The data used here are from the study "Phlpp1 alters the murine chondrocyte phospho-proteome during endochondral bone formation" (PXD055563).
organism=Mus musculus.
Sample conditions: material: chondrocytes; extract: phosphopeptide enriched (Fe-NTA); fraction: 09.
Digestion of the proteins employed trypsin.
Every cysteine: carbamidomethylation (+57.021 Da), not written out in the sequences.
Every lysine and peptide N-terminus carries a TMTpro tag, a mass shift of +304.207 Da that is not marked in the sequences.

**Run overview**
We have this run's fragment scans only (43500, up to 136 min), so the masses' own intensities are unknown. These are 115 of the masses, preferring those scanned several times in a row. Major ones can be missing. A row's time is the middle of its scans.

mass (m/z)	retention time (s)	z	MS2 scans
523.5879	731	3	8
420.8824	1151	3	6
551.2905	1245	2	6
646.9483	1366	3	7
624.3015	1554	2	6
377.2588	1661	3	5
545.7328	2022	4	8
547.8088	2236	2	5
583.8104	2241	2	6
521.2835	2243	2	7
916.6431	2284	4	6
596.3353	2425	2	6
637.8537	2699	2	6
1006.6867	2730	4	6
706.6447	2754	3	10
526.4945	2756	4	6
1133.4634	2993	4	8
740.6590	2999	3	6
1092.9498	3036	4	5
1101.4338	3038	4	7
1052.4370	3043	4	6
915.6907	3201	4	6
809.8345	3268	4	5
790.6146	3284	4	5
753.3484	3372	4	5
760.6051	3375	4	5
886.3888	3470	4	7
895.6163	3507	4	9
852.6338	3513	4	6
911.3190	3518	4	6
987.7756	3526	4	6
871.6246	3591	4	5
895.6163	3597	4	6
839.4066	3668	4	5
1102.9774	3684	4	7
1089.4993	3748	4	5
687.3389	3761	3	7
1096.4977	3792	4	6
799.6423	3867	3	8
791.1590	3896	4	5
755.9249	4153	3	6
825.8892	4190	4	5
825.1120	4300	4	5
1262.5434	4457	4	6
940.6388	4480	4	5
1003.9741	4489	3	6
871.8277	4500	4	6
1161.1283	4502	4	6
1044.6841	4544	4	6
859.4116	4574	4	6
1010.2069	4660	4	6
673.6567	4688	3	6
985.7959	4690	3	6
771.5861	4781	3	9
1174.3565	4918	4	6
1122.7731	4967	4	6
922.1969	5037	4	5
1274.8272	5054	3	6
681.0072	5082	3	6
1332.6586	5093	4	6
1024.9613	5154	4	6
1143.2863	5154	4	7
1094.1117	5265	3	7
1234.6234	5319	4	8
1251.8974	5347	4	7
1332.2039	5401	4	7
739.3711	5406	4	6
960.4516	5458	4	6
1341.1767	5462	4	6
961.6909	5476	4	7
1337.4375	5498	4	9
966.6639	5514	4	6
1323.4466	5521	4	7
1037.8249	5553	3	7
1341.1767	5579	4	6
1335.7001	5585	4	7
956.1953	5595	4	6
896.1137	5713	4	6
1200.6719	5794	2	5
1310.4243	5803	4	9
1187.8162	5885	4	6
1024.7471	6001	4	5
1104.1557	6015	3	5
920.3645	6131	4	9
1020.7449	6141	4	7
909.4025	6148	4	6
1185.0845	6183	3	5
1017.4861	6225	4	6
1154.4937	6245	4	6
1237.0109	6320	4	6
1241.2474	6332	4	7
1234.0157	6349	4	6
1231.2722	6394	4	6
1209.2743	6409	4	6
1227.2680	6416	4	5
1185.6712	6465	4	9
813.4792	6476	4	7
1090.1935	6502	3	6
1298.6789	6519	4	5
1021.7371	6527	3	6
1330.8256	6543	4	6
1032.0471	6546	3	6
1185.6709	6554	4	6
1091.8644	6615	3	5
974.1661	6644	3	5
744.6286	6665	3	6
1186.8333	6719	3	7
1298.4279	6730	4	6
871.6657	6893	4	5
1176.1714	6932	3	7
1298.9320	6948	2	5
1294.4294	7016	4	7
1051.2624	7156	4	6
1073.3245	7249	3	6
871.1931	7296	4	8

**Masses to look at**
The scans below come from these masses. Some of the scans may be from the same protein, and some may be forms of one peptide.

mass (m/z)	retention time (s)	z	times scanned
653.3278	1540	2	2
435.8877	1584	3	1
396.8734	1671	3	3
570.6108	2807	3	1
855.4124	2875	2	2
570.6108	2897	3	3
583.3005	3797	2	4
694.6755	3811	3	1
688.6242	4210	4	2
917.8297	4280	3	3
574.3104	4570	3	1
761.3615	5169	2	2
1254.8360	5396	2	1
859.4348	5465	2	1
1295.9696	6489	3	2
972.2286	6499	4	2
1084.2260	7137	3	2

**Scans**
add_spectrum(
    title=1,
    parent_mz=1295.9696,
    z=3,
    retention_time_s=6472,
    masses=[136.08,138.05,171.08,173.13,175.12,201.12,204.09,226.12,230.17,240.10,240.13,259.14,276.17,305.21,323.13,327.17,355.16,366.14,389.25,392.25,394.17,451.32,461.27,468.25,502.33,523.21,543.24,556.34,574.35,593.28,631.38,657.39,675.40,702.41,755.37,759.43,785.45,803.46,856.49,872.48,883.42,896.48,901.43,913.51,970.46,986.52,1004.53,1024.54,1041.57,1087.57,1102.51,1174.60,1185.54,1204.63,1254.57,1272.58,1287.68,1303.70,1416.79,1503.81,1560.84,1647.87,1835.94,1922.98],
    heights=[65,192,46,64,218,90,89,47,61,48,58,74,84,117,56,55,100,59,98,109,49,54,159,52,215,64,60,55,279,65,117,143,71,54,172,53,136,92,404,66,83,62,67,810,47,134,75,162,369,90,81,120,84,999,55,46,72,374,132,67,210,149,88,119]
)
ID: SS[+79.9663]LTQSNTSLGSDSTLSSTSGSLVYQGPGAELLTR (high)
Marked peaks:
136.08  imm(Y)
173.13  internal-SL-CO
175.12  y(1)+
201.12  internal-SL
226.12  internal-PGA
259.14  y(2)-NH3+
276.17  y(2)+
305.21  cleaved tag
355.16  internal-PGAE
389.25  y(3)+
392.25  b(1)+
461.27  b(2)-H3PO4+
468.25  internal-PGAEL
502.33  y(4)+
574.35  b(3)-H3PO4+
631.38  y(5)+
675.40  b(4)-H3PO4+
702.41  y(6)+
755.37  b(4)-H2O+
759.43  y(7)+
803.46  b(5)-H3PO4+
856.49  y(8)+
883.42  b(5)-H2O+
896.48  y(9)-NH3+
901.43  b(5)+
913.51  y(9)+
970.46  b(6)-H2O+
1004.53  b(7)-H3PO4+
1024.54  y(10)-NH3+
1041.57  y(10)+
1102.51  b(7)+
1185.54  b(8)-H2O+
1204.63  y(11)+
1272.58  b(9)-H2O+
1303.70  y(12)+
1416.79  y(13)+
1503.81  y(14)+
1560.84  y(15)+
1647.87  y(16)+
1835.94  y(18)+
1922.98  y(19)+

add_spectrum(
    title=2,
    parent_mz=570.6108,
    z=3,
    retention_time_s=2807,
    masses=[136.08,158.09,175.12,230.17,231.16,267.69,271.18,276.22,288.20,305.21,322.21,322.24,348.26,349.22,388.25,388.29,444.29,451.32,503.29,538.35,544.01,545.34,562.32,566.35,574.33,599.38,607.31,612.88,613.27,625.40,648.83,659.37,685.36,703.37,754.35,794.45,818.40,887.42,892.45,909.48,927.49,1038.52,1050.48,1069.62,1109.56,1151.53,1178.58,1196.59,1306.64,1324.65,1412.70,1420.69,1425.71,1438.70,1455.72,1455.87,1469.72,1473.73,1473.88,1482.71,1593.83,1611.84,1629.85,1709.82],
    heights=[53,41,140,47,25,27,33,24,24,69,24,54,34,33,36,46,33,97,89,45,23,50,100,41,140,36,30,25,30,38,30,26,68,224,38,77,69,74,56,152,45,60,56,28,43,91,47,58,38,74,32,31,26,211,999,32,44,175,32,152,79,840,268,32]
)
ID: RTYS[+79.9663]DEASQLR (high)
Marked peaks:
136.08  imm(Y)
158.09  y(1)-NH3+
175.12  y(1)+
231.16  b(1)++
271.18  y(2)-NH3+
288.20  y(2)+
305.21  cleaved tag
503.29  y(4)+
545.34  b(2)-NH3+
574.33  y(5)+
685.36  y(6)-H2O+
703.37  y(6)+
794.45  b(4)-H3PO4+
818.40  y(7)+
887.42  y(8)-H3PO4+
909.48  b(5)-H3PO4+
1038.52  b(6)-H3PO4+
1050.48  y(9)-H3PO4+
1109.56  b(7)-H3PO4+
1151.53  y(10)-H3PO4+
1196.59  b(8)-H3PO4+
1324.65  b(9)-H3PO4+
1709.82  parent+

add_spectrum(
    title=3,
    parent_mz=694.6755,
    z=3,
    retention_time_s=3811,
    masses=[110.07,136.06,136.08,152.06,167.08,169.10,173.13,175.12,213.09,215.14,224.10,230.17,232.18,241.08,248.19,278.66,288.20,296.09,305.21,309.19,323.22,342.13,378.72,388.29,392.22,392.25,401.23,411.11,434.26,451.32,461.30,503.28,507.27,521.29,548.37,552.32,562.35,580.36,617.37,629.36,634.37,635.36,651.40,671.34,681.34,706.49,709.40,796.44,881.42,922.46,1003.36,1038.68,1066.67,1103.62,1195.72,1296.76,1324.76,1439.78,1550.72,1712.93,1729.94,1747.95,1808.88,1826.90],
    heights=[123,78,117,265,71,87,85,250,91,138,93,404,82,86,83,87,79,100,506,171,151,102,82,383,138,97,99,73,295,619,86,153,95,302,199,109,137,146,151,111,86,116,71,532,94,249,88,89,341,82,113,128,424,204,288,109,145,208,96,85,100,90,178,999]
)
ID: RSS[+79.9663]PS[+79.9663]PPLSEEK (low); or RS[+79.9663]SPS[+79.9663]PPLSEEK (very low)
Too few site-determining ions to place the modification firmly.
Marked peaks, taking the likeliest candidate:
305.21  cleaved tag
309.19  b(3)-H3PO4++
451.32  y(1)+
552.32  y(7)++
562.35  y(2)-H2O+
580.36  y(2)+
617.37  b(3)-H3PO4+
709.40  y(3)+
796.44  y(4)+
881.42  b(5)-H3PO4+
1103.62  y(7)+

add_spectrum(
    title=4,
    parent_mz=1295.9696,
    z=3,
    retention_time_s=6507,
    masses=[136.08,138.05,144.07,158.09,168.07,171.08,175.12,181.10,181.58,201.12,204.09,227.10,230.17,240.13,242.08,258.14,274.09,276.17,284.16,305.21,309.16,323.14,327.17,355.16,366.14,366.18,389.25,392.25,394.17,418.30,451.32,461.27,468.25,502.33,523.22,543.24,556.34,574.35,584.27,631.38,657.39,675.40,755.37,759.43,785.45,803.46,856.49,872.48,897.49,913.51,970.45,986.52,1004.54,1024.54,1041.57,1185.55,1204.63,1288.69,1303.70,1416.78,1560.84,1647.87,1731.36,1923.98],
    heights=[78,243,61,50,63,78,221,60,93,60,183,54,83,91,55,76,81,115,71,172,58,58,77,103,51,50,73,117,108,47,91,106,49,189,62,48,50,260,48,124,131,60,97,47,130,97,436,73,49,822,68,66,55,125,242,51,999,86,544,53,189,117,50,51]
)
Same precursor as scan 1. Recurring here: scan 1's y(8)+, y(9)+, y(10)+, y(11)+, y(12)+, y(13)+, y(15)+ and y(16)+.
ID: SS[+79.9663]LTQSNTSLGSDSTLSSTSGSLVYQGPGAELLTR (fairly high)
Marked peaks:
136.08  imm(Y)
158.09  y(1)-NH3+
175.12  y(1)+
201.12  internal-SL
276.17  y(2)+
305.21  cleaved tag
355.16  internal-PGAE
389.25  y(3)+
392.25  b(1)+
461.27  b(2)-H3PO4+
468.25  internal-PGAEL
502.33  y(4)+
574.35  b(3)-H3PO4+
631.38  y(5)+
675.40  b(4)-H3PO4+
755.37  b(4)-H2O+
759.43  y(7)+
803.46  b(5)-H3PO4+
856.49  y(8)+
913.51  y(9)+
970.45  b(6)-H2O+
1004.54  b(7)-H3PO4+
1024.54  y(10)-NH3+
1041.57  y(10)+
1185.55  b(8)-H2O+
1204.63  y(11)+
1303.70  y(12)+
1416.78  y(13)+
1560.84  y(15)+
1647.87  y(16)+

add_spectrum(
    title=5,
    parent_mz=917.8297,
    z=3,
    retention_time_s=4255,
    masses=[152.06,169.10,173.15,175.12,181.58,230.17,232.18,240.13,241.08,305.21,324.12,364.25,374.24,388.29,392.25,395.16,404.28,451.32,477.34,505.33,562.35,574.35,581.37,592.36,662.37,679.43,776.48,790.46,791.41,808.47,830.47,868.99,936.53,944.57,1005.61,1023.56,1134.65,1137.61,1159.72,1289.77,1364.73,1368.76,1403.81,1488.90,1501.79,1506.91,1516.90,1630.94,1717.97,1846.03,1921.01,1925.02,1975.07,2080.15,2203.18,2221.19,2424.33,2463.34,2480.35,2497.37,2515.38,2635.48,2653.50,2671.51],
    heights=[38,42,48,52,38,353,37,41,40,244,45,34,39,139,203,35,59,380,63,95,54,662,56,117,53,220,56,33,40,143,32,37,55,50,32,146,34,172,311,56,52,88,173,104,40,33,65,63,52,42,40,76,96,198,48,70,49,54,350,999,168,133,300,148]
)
ID: SLS[+79.9663]PGKENINSQEVEK (high)
Marked peaks:
305.21  cleaved tag
364.25  a(1)+
392.25  b(1)+
451.32  y(1)+
477.34  a(2)+
505.33  b(2)+
562.35  y(2)-H2O+
574.35  b(3)-H3PO4+
679.43  y(3)+
790.46  y(4)-H2O+
808.47  y(4)+
830.47  internal-PGKEN
936.53  y(5)+
1023.56  y(6)+
1137.61  y(7)+
1289.77  b(7)-H3PO4+
1364.73  y(9)+
1403.81  b(8)-H3PO4+
1501.79  b(8)+
1516.90  b(9)-H3PO4+
1630.94  b(10)-H3PO4+
1717.97  b(11)-H3PO4+
1846.03  b(12)-H3PO4+
1975.07  b(13)-H3PO4+
2080.15  y(13)+
2203.18  b(15)-H3PO4+

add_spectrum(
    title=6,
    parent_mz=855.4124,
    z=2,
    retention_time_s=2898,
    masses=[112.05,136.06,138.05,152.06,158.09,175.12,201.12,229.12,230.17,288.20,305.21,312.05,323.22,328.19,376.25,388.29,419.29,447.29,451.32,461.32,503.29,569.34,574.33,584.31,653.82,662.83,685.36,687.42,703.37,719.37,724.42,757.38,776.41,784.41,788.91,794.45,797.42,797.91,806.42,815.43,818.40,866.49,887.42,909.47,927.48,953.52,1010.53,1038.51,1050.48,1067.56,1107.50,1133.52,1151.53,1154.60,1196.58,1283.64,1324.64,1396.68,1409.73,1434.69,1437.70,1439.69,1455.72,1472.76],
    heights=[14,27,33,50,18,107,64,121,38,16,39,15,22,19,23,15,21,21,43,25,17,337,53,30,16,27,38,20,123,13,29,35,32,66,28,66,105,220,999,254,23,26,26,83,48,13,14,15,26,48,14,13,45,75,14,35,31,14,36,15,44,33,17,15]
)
Same neutral mass as scan 2, in a different charge state, but 2 min later. Recurring here: scan 2's y(1)+, y(2)+, y(4)+, y(5)+, y(6)+ and y(7)+.
ID: RTYS[+79.9663]DEASQLR (high)
Marked peaks:
158.09  y(1)-NH3+
175.12  y(1)+
288.20  y(2)+
305.21  cleaved tag
461.32  b(1)+
503.29  y(4)+
574.33  y(5)+
662.83  b(9)-H3PO4++
685.36  y(6)-H2O+
703.37  y(6)+
719.37  b(10)-H3PO4++
794.45  b(4)-H3PO4+
806.42  parent-H3PO4++
818.40  y(7)+
887.42  y(8)-H3PO4+
909.47  b(5)-H3PO4+
1038.51  b(6)-H3PO4+
1050.48  y(9)-H3PO4+
1151.53  y(10)-H3PO4+
1196.58  b(8)-H3PO4+
1324.64  b(9)-H3PO4+

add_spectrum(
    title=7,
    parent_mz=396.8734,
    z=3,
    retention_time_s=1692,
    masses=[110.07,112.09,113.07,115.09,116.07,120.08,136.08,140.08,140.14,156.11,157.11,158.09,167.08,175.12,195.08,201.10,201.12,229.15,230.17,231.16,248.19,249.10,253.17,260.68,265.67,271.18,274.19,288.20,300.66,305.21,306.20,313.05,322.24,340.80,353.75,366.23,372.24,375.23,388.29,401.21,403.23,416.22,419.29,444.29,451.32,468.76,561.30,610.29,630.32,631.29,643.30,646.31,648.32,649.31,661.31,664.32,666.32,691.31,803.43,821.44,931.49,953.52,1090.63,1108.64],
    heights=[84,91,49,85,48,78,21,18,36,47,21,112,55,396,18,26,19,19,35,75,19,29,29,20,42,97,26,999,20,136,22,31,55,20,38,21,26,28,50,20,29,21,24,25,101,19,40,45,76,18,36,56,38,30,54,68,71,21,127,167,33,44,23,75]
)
ID: RS[+79.9663]GTDLR (high)
Marked peaks:
112.09  imm(R-NH3)
157.11  y(1)-H2O+
158.09  y(1)-NH3+
175.12  y(1)+
231.16  b(1)++
265.67  b(2)-H3PO4++
271.18  y(2)-NH3+
288.20  y(2)+
305.21  cleaved tag
403.23  y(3)+
561.30  y(5)+
630.32  y(6)-H3PO4+
803.43  b(5)-H3PO4+

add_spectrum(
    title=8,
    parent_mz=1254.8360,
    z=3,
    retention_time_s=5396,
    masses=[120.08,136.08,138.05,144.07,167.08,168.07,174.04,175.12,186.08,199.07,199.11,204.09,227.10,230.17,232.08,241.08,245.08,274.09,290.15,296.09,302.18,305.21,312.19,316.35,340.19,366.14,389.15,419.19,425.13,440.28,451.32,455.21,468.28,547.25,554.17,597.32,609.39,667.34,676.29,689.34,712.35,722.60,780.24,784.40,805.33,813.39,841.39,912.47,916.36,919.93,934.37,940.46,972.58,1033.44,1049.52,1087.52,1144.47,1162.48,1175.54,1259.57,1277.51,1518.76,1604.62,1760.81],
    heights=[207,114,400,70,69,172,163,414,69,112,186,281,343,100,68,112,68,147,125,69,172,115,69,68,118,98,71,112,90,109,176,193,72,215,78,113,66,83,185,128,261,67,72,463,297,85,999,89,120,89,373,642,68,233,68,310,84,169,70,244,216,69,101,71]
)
ID: YEDEVFGDSEPELDEES[+79.9663]EDEVEEEQEDR selected as M+2 (medium); or YEDEVFGDS[+79.9663]EPELDEESEDEVEEEQEDR selected as M+2 (very low)
Too few site-determining ions to place the modification firmly.
Marked peaks, taking the likeliest candidate:
120.08  imm(F)
136.08  imm(Y)
175.12  y(1)+
199.11  internal-EP-CO
227.10  internal-EP
245.08  internal-ED
290.15  y(2)+
305.21  cleaved tag
340.19  internal-PEL
419.19  y(3)+
440.28  a(1)+
455.21  internal-PELD
468.28  b(1)+
547.25  y(4)+
597.32  b(2)+
676.29  y(5)+
712.35  b(3)+
805.33  y(6)+
813.39  a(4)+
841.39  b(4)+
912.47  a(5)+
916.36  y(7)-H2O+
934.37  y(7)+
940.46  b(5)+
1033.44  y(8)+
1087.52  b(6)+
1144.47  y(9)-H2O+
1162.48  y(9)+
1259.57  b(8)+
1277.51  y(10)+
1604.62  y(13)-H3PO4+

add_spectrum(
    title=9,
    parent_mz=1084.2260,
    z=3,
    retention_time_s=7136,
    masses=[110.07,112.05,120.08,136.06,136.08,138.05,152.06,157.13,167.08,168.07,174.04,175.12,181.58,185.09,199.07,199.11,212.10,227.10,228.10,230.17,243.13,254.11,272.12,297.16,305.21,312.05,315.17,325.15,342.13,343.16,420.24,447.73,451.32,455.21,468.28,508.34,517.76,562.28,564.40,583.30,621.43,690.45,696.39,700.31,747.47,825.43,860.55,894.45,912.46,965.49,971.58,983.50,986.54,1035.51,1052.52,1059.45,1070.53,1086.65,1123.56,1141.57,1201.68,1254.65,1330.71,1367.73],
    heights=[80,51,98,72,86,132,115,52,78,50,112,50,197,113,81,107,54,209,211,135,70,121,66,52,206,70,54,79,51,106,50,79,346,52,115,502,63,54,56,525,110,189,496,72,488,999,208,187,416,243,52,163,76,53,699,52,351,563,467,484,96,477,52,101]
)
ID: YDLESASAILPSSALEDPELGS[+79.9663]LGK (high)
Marked peaks:
136.08  imm(Y)
167.08  internal-PS-H2O
185.09  internal-PS
199.11  internal-PE-CO
227.10  internal-PE
243.13  internal-LE
254.11  internal-PSS-H2O
272.12  internal-PSS
305.21  cleaved tag
342.13  internal-EDP
343.16  internal-PSSA
451.32  y(1)+
455.21  internal-LEDP
468.28  b(1)+
508.34  y(2)+
583.30  b(2)+
621.43  y(3)+
690.45  y(4)-H3PO4+
696.39  b(3)+
747.47  y(5)-H3PO4+
825.43  b(4)+
860.55  y(6)-H3PO4+
894.45  b(5)-H2O+
912.46  b(5)+
965.49  b(6)-H2O+
983.50  b(6)+
1052.52  b(7)-H2O+
1070.53  b(7)+
1086.65  y(8)-H3PO4+
1123.56  b(8)-H2O+
1141.57  b(8)+
1201.68  y(9)-H3PO4+
1254.65  b(9)+
1330.71  y(10)-H3PO4+
1367.73  b(10)+

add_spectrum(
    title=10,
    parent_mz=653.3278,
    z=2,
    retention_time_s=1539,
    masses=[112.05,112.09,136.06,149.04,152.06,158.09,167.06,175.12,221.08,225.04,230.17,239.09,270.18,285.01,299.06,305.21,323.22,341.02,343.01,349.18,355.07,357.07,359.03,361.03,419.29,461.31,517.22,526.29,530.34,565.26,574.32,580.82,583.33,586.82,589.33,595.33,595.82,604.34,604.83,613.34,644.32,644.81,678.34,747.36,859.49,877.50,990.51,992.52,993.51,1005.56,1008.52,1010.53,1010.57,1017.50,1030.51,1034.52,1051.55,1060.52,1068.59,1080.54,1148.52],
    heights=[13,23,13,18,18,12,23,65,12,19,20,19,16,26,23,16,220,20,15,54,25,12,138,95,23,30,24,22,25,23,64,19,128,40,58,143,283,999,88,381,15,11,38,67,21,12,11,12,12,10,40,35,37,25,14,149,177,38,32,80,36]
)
ID: RS[+79.9663]ISESSR (high)
Marked peaks:
112.09  imm(R-NH3)
158.09  y(1)-NH3+
175.12  y(1)+
305.21  cleaved tag
349.18  y(3)+
461.31  b(1)+
530.34  b(2)-H3PO4+
565.26  y(5)+
604.34  parent-H3PO4++
644.32  parent-H2O++
644.81  parent-NH3++
678.34  y(6)+
747.36  y(7)-H3PO4+
859.49  b(5)-H3PO4+

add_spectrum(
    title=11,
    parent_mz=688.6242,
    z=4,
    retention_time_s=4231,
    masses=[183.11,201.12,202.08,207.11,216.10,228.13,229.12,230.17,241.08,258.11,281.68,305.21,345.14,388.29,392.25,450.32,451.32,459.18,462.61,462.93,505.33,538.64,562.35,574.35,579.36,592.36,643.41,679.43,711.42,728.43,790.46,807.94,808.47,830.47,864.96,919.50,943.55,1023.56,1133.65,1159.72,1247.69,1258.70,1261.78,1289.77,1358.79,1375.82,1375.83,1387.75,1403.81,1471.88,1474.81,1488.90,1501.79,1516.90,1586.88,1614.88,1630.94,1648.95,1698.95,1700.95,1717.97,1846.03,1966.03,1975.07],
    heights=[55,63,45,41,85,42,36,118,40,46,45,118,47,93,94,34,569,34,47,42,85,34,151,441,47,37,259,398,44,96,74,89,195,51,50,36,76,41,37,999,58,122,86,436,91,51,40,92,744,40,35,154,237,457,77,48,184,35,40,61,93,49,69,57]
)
The same neutral mass as scan 5, at another charge and at about the same time. Recurring here: that scan's b(1)+, b(2)+, b(8)+, y(1)+, y(3)+, y(4)+ and y(6)+.
ID: SLS[+79.9663]PGKENINSQEVEK (high)
Marked peaks:
201.12  internal-EV-CO
202.08  internal-NS
216.10  internal-SQ
228.13  internal-NI
229.12  internal-EV
258.11  internal-QE
281.68  y(2)-H2O++
305.21  cleaved tag
345.14  internal-SQE
392.25  b(1)+
451.32  y(1)+
459.18  internal-NSQE
505.33  b(2)+
562.35  y(2)-H2O+
574.35  b(3)-H3PO4+
679.43  y(3)+
728.43  b(5)-H3PO4+
790.46  y(4)-H2O+
807.94  b(9)++
808.47  y(4)+
830.47  internal-PGKEN
864.96  b(10)++
919.50  y(5)-NH3+
943.55  internal-PGKENI
1023.56  y(6)+
1258.70  b(6)+
1289.77  b(7)-H3PO4+
1387.75  b(7)+
1403.81  b(8)-H3PO4+
1501.79  b(8)+
1516.90  b(9)-H3PO4+
1586.88  a(9)+
1614.88  b(9)+
1630.94  b(10)-H3PO4+
1717.97  b(11)-H3PO4+
1846.03  b(12)-H3PO4+
1975.07  b(13)-H3PO4+

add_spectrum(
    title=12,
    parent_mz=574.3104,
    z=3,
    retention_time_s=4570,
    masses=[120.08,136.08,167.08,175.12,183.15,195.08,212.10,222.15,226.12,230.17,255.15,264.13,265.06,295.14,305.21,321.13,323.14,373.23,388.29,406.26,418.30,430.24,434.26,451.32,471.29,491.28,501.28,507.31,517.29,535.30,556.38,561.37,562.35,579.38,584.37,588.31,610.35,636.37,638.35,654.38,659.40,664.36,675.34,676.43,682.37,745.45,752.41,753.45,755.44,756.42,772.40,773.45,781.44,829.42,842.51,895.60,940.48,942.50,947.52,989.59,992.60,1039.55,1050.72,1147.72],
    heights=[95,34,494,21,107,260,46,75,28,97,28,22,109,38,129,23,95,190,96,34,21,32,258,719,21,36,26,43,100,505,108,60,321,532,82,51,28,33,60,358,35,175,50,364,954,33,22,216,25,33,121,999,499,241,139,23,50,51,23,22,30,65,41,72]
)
ID: ETFVPS[+79.9663]PQK (high)
Marked peaks:
120.08  imm(F)
226.12  internal-PQ
265.06  internal-PS[+79.9663]
305.21  cleaved tag
373.23  y(4)-H3PO4++
406.26  a(1)+
434.26  b(1)+
451.32  y(1)+
471.29  y(6)-H3PO4++
507.31  a(2)+
517.29  b(2)-H2O+
535.30  b(2)+
561.37  y(2)-H2O+
562.35  y(2)-NH3+
579.38  y(2)+
654.38  a(3)+
659.40  y(3)-NH3+
664.36  b(3)-H2O+
676.43  y(3)+
682.37  b(3)+
745.45  y(4)-H3PO4+
753.45  a(4)+
781.44  b(4)+
842.51  y(5)-H3PO4+
940.48  y(5)+
947.52  b(6)-H3PO4+
1039.55  y(6)+

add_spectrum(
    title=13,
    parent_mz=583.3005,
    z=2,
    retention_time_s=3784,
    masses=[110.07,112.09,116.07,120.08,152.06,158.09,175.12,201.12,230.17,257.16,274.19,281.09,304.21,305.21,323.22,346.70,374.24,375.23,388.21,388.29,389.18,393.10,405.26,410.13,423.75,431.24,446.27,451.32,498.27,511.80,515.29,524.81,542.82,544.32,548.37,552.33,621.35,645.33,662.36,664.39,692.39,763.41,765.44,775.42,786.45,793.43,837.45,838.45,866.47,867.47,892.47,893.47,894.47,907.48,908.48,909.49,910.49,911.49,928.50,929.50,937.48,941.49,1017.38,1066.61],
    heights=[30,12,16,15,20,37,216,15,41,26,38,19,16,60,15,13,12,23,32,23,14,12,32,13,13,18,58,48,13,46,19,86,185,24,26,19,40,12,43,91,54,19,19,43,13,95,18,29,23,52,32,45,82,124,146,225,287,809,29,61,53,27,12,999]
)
ID: TFS[+79.9663]ATVR (fairly high)
Marked peaks:
112.09  imm(R-NH3)
120.08  imm(F)
158.09  y(1)-NH3+
175.12  y(1)+
257.16  y(2)-NH3+
274.19  y(2)+
305.21  cleaved tag
375.23  y(3)+
446.27  y(4)+
515.29  y(5)-H3PO4+
662.36  y(6)-H3PO4+

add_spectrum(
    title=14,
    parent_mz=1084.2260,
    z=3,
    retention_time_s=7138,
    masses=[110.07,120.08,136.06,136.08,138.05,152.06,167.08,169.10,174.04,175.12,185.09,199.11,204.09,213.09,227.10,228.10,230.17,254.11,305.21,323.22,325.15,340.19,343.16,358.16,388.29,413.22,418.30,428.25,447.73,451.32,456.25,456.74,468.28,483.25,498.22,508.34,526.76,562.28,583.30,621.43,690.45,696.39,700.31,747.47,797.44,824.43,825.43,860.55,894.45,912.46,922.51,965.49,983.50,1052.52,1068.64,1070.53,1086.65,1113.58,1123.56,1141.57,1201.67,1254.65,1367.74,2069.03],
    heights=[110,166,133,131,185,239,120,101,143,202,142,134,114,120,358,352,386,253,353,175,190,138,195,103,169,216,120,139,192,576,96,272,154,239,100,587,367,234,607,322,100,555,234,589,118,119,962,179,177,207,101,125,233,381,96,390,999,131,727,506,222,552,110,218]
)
The same precursor as scan 9 and at about the same time. The peaks in common include that scan's b(6)+, b(7)+, b(8)+, b(9)+, b(10)+, y(1)+, y(2)+ and y(3)+.
ID: YDLESASAILPSSALEDPELGS[+79.9663]LGK (high)
Marked peaks:
136.08  imm(Y)
167.08  internal-PS-H2O
185.09  internal-PS
199.11  internal-PE-CO
213.09  internal-DP
227.10  internal-PE
305.21  cleaved tag
340.19  internal-PEL
343.16  internal-PSSA
358.16  internal-DLE
451.32  y(1)+
456.25  internal-PSSAL
468.28  b(1)+
508.34  y(2)+
583.30  b(2)+
621.43  y(3)+
690.45  y(4)-H3PO4+
696.39  b(3)+
747.47  y(5)-H3PO4+
797.44  a(4)+
825.43  b(4)+
860.55  y(6)-H3PO4+
894.45  b(5)-H2O+
912.46  b(5)+
965.49  b(6)-H2O+
983.50  b(6)+
1052.52  b(7)-H2O+
1070.53  b(7)+
1086.65  y(8)-H3PO4+
1113.58  a(8)+
1123.56  b(8)-H2O+
1141.57  b(8)+
1201.67  y(9)-H3PO4+
1254.65  b(9)+
1367.74  b(10)+

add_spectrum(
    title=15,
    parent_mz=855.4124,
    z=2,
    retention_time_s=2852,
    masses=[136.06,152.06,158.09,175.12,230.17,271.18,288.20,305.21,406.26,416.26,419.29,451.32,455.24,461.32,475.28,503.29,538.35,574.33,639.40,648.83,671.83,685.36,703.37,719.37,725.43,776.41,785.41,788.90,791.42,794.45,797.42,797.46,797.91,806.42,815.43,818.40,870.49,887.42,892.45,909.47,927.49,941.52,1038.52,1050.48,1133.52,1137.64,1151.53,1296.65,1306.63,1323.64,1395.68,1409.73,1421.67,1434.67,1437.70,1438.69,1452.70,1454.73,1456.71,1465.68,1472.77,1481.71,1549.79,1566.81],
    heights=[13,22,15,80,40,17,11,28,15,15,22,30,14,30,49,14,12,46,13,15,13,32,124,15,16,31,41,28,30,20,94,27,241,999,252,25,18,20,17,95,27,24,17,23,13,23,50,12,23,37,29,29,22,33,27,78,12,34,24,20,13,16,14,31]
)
Same precursor as scan 6. The peaks in common include scan 6's b(1)+, y(1)+, y(2)+, y(4)+, y(5)+, y(6)+ and y(7)+.
ID: RTYS[+79.9663]DEASQLR (high)
Marked peaks:
158.09  y(1)-NH3+
175.12  y(1)+
271.18  y(2)-NH3+
288.20  y(2)+
305.21  cleaved tag
416.26  y(3)+
455.24  b(5)-H3PO4++
461.32  b(1)+
503.29  y(4)+
574.33  y(5)+
685.36  y(6)-H2O+
703.37  y(6)+
719.37  b(10)-H3PO4++
725.43  b(3)+
794.45  b(4)-H3PO4+
806.42  parent-H3PO4++
818.40  y(7)+
887.42  y(8)-H3PO4+
909.47  b(5)-H3PO4+
1038.52  b(6)-H3PO4+
1050.48  y(9)-H3PO4+
1151.53  y(10)-H3PO4+

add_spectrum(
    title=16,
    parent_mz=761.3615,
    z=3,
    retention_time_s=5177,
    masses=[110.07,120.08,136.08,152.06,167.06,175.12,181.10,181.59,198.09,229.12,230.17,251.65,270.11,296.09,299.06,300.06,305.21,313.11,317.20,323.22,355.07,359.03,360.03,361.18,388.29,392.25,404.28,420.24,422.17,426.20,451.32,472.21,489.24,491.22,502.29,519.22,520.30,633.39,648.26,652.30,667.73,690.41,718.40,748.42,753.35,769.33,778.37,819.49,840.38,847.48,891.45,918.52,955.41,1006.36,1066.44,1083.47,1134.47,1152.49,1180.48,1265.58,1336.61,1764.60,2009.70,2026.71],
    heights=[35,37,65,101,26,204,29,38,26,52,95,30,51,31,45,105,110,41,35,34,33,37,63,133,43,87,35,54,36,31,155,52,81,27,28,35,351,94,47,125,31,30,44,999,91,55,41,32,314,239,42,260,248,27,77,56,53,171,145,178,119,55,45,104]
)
ID: no reliable match

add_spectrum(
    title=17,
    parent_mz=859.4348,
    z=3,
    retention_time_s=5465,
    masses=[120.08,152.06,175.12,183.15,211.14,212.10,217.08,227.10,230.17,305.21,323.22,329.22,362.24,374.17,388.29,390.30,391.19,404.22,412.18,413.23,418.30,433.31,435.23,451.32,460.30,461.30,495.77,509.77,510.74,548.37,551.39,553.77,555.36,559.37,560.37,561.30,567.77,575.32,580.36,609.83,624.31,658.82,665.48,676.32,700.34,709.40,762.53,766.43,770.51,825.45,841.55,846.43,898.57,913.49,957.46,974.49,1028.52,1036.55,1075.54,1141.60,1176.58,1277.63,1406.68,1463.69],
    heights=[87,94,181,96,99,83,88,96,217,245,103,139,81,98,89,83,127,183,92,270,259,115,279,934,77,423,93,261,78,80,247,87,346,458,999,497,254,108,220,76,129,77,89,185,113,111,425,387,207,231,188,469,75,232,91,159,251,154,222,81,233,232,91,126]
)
ID: LHSS[+79.9663]NPNLSTLDFGEEK (low); or LHS[+79.9663]SNPNLSTLDFGEEK (low)
Too few site-determining ions to place the modification firmly.
Marked peaks, taking the likeliest candidate:
120.08  imm(F)
305.21  cleaved tag
390.30  a(1)+
413.23  b(5)-H3PO4++
418.30  b(1)+
433.31  y(1)-H2O+
451.32  y(1)+
510.74  b(6)++
555.36  b(2)+
567.77  b(7)++
575.32  b(8)-H3PO4++
580.36  y(2)+
624.31  b(8)++
658.82  b(9)-H2O++
709.40  y(3)+
766.43  y(4)+
825.45  b(5)-H3PO4+
913.49  y(5)+
1028.52  y(6)+
1036.55  b(7)-H3PO4+
1141.60  y(7)+

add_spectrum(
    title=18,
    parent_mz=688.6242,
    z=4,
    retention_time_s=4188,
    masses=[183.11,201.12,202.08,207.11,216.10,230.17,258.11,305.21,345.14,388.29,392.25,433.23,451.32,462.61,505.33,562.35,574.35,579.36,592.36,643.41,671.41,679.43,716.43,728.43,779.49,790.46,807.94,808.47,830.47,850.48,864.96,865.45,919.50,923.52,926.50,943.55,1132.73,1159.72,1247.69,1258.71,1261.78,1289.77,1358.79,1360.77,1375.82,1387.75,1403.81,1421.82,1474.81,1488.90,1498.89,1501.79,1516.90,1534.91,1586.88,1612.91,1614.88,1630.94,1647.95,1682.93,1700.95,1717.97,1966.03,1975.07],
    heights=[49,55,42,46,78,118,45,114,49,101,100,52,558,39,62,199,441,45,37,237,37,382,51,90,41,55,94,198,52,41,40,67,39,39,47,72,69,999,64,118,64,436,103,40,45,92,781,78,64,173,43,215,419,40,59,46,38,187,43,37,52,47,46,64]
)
The same precursor as scan 11. Shared peaks include that scan's b(7)+, b(8)+, b(9)+, b(9)++, b(10)++, y(1)+, y(3)+ and y(4)+.
ID: SLS[+79.9663]PGKENINSQEVEK (high)
Marked peaks:
202.08  internal-NS
216.10  internal-SQ
258.11  internal-QE
305.21  cleaved tag
345.14  internal-SQE
392.25  b(1)+
451.32  y(1)+
505.33  b(2)+
562.35  y(2)-H2O+
574.35  b(3)-H3PO4+
671.41  b(4)-H3PO4+
679.43  y(3)+
716.43  internal-PGKE
728.43  b(5)-H3PO4+
790.46  y(4)-H2O+
807.94  b(9)++
808.47  y(4)+
830.47  internal-PGKEN
864.96  b(10)++
919.50  y(5)-NH3+
923.52  b(12)-H3PO4++
943.55  internal-PGKENI
1258.71  b(6)+
1289.77  b(7)-H3PO4+
1387.75  b(7)+
1403.81  b(8)-H3PO4+
1501.79  b(8)+
1516.90  b(9)-H3PO4+
1586.88  a(9)+
1614.88  b(9)+
1630.94  b(10)-H3PO4+
1717.97  b(11)-H3PO4+
1975.07  b(13)-H3PO4+

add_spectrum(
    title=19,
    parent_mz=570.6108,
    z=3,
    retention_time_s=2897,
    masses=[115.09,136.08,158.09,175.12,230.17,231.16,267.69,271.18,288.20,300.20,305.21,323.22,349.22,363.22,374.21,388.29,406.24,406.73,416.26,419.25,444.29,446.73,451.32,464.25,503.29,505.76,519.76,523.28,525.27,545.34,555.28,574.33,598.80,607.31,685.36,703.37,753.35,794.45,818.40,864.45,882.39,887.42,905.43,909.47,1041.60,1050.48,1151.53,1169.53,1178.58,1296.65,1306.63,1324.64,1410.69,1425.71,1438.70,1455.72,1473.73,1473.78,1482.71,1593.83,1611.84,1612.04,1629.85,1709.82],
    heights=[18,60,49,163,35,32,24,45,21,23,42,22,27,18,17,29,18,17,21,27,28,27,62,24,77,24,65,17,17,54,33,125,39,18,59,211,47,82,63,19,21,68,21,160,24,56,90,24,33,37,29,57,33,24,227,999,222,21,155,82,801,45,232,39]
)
Same precursor as scan 2. Shared peaks include that scan's b(1)++, y(1)+, y(2)+, y(4)+, y(5)+, y(6)+ and y(7)+.
ID: RTYS[+79.9663]DEASQLR (high)
Marked peaks:
136.08  imm(Y)
158.09  y(1)-NH3+
175.12  y(1)+
231.16  b(1)++
271.18  y(2)-NH3+
288.20  y(2)+
305.21  cleaved tag
363.22  b(3)++
416.26  y(3)+
503.29  y(4)+
519.76  b(6)-H3PO4++
545.34  b(2)-NH3+
555.28  b(7)-H3PO4++
574.33  y(5)+
598.80  b(8)-H3PO4++
685.36  y(6)-H2O+
703.37  y(6)+
794.45  b(4)-H3PO4+
818.40  y(7)+
887.42  y(8)-H3PO4+
909.47  b(5)-H3PO4+
1050.48  y(9)-H3PO4+
1151.53  y(10)-H3PO4+
1324.64  b(9)-H3PO4+
1709.82  parent+

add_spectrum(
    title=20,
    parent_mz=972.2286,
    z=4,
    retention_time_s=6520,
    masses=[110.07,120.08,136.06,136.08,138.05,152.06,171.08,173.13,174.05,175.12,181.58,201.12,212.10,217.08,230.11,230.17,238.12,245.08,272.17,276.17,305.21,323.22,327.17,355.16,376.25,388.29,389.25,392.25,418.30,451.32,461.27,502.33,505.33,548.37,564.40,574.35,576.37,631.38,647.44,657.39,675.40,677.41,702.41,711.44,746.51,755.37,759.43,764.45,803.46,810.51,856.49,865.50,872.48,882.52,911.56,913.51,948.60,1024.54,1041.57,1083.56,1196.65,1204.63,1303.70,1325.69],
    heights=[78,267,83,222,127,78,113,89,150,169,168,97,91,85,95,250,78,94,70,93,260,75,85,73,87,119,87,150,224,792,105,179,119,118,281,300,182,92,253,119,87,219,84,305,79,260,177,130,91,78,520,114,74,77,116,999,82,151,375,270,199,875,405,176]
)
Same neutral mass as scan 1, at another charge. The peaks in common include that scan's y(5)+, y(6)+, y(7)+, y(8)+, y(9)+, y(10)+, y(11)+ and y(12)+.
ID: SS[+79.9663]LTQSNTSLGSDSTLSSTSGSLVYQGPGAELLTR (fairly high)
Marked peaks:
136.08  imm(Y)
173.13  internal-SL-CO
175.12  y(1)+
201.12  internal-SL
212.10  internal-GPG
230.11  internal-TQ
276.17  y(2)+
305.21  cleaved tag
355.16  internal-PGAE
389.25  y(3)+
392.25  b(1)+
461.27  b(2)-H3PO4+
502.33  y(4)+
574.35  b(3)-H3PO4+
631.38  y(5)+
675.40  b(4)-H3PO4+
702.41  y(6)+
755.37  b(4)-H2O+
759.43  y(7)+
803.46  b(5)-H3PO4+
856.49  y(8)+
913.51  y(9)+
1024.54  y(10)-NH3+
1041.57  y(10)+
1204.63  y(11)+
1303.70  y(12)+

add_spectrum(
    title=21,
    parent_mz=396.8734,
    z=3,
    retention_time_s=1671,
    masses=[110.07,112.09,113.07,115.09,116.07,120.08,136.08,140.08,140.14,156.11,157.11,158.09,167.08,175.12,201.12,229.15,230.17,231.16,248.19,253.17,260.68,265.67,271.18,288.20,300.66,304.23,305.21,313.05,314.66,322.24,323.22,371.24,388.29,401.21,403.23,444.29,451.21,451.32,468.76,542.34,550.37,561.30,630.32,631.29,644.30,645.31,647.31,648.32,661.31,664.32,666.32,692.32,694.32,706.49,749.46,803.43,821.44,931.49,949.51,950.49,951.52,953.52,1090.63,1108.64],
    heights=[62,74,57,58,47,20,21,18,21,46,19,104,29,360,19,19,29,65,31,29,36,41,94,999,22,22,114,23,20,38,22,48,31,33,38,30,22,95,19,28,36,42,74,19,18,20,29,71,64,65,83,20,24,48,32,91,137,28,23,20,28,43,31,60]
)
The same precursor as scan 7 and at about the same time. Shared peaks include scan 7's b(1)++, y(1)+, y(2)+, y(3)+ and y(5)+.
ID: RS[+79.9663]GTDLR (high)
Marked peaks:
112.09  imm(R-NH3)
157.11  y(1)-H2O+
158.09  y(1)-NH3+
175.12  y(1)+
231.16  b(1)++
265.67  b(2)-H3PO4++
271.18  y(2)-NH3+
288.20  y(2)+
305.21  cleaved tag
314.66  b(2)++
403.23  y(3)+
451.21  b(5)++
561.30  y(5)+
630.32  y(6)-H3PO4+
803.43  b(5)-H3PO4+

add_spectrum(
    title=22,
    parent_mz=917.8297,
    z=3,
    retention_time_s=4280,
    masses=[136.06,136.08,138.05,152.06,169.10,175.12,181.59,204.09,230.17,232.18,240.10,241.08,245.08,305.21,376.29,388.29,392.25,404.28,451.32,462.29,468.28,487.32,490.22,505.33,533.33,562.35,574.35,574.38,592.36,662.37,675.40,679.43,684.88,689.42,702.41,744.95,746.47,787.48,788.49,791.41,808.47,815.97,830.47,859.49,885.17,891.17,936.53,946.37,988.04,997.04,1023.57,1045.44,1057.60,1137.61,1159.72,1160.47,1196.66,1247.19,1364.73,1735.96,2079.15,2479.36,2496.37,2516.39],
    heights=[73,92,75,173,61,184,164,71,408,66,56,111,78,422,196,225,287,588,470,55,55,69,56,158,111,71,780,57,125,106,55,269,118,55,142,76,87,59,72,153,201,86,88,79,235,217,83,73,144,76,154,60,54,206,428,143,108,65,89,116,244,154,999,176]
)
The same precursor as scan 5 and at about the same time. Recurring here: scan 5's b(2)+, y(1)+, y(3)+, y(4)+, y(5)+, y(6)+, y(7)+ and y(9)+.
ID: SLS[+79.9663]PGKENINSQEVEK (high)
Marked peaks:
305.21  cleaved tag
392.25  b(1)+
451.32  y(1)+
487.32  b(2)-H2O+
505.33  b(2)+
562.35  y(2)-H2O+
574.35  b(3)-H3PO4+
679.43  y(3)+
702.41  b(8)-H3PO4++
808.47  y(4)+
815.97  b(10)-H3PO4++
830.47  internal-PGKEN
859.49  b(11)-H3PO4++
885.17  parent-H3PO4+++
936.53  y(5)+
988.04  b(13)-H3PO4++
1023.57  y(6)+
1137.61  y(7)+
1364.73  y(9)+

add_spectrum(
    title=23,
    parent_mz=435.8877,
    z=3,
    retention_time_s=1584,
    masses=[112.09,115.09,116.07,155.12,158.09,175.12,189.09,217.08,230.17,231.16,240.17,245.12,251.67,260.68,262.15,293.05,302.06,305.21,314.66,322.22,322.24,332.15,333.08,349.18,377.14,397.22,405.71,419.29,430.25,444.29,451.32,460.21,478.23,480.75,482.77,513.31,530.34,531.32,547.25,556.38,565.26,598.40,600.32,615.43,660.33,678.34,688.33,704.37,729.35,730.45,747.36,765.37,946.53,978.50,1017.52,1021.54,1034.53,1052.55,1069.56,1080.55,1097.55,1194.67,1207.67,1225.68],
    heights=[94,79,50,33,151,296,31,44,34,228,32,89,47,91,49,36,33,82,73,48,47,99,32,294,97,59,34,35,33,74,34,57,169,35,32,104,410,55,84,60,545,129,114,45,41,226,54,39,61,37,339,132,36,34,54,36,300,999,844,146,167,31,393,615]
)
The same neutral mass as scan 10, at another charge. Shared peaks include scan 10's y(1)+, y(3)+, y(5)+ and y(6)+.
ID: RS[+79.9663]ISESSR (high)
Marked peaks:
112.09  imm(R-NH3)
158.09  y(1)-NH3+
175.12  y(1)+
231.16  b(1)++
245.12  y(2)-NH3+
262.15  y(2)+
305.21  cleaved tag
314.66  b(2)++
322.22  b(3)-H3PO4++
332.15  y(3)-NH3+
349.18  y(3)+
405.71  b(4)-H2O++
430.25  b(5)-H3PO4++
460.21  y(4)-H2O+
478.23  y(4)+
530.34  b(2)-H3PO4+
547.25  y(5)-H2O+
565.26  y(5)+
600.32  a(2)+
660.33  y(6)-H2O+
678.34  y(6)+
730.45  b(4)-H3PO4+
747.36  y(7)-H3PO4+
946.53  b(6)-H3PO4+

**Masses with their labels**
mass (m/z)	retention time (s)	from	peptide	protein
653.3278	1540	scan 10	RS[+79.9663]ISESSR	Pnn
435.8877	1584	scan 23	RS[+79.9663]ISESSR	Pnn
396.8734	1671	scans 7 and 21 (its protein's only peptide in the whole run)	RS[+79.9663]GTDLR	Slc26a2 (rests on one peptide)
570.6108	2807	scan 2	RTYS[+79.9663]DEASQLR	Rab11fip5
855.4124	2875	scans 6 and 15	RTYS[+79.9663]DEASQLR	Rab11fip5
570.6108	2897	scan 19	RTYS[+79.9663]DEASQLR	Rab11fip5
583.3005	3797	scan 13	TFS[+79.9663]ATVR	Carhsp1
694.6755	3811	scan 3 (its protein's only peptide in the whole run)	RSS[+79.9663]PS[+79.9663]PPLSEEK (uncertain)	Snx11, if the peptide is right (rests on one peptide)
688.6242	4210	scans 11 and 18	SLS[+79.9663]PGKENINSQEVEK	Pnn
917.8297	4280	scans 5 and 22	SLS[+79.9663]PGKENINSQEVEK	Pnn
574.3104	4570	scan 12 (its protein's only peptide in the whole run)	ETFVPS[+79.9663]PQK	Casp8ap2 (rests on one peptide)
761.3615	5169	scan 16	not assigned	-
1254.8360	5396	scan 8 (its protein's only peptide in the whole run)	YEDEVFGDSEPELDEES[+79.9663]EDEVEEEQEDR selected as M+2 (site uncertain)	G3bp2 (rests on one peptide)
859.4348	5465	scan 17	LHSS[+79.9663]NPNLSTLDFGEEK (site uncertain)	MKIAA0704 protein (Q6A012)
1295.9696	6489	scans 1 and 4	SS[+79.9663]LTQSNTSLGSDSTLSSTSGSLVYQGPGAELLTR	Rab11fip5
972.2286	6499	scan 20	SS[+79.9663]LTQSNTSLGSDSTLSSTSGSLVYQGPGAELLTR	Rab11fip5
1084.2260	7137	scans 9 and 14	YDLESASAILPSSALEDPELGS[+79.9663]LGK	Rab11fip5

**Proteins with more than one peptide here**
- Scans 1, 2, 4, 6, 9, 14, 15, 19 and 20: 3 peptides of Rab11 family-interacting protein 5 (Rab11fip5, Q8R361). These scans cover residues 203-227, 243-277 and 304-314 of its 645 residues.
- Scans 5, 10, 11, 18, 22 and 23: 2 peptides of Pinin (Pnn, O35691). These scans cover residues 440-455 and 697-704 of its 725 residues.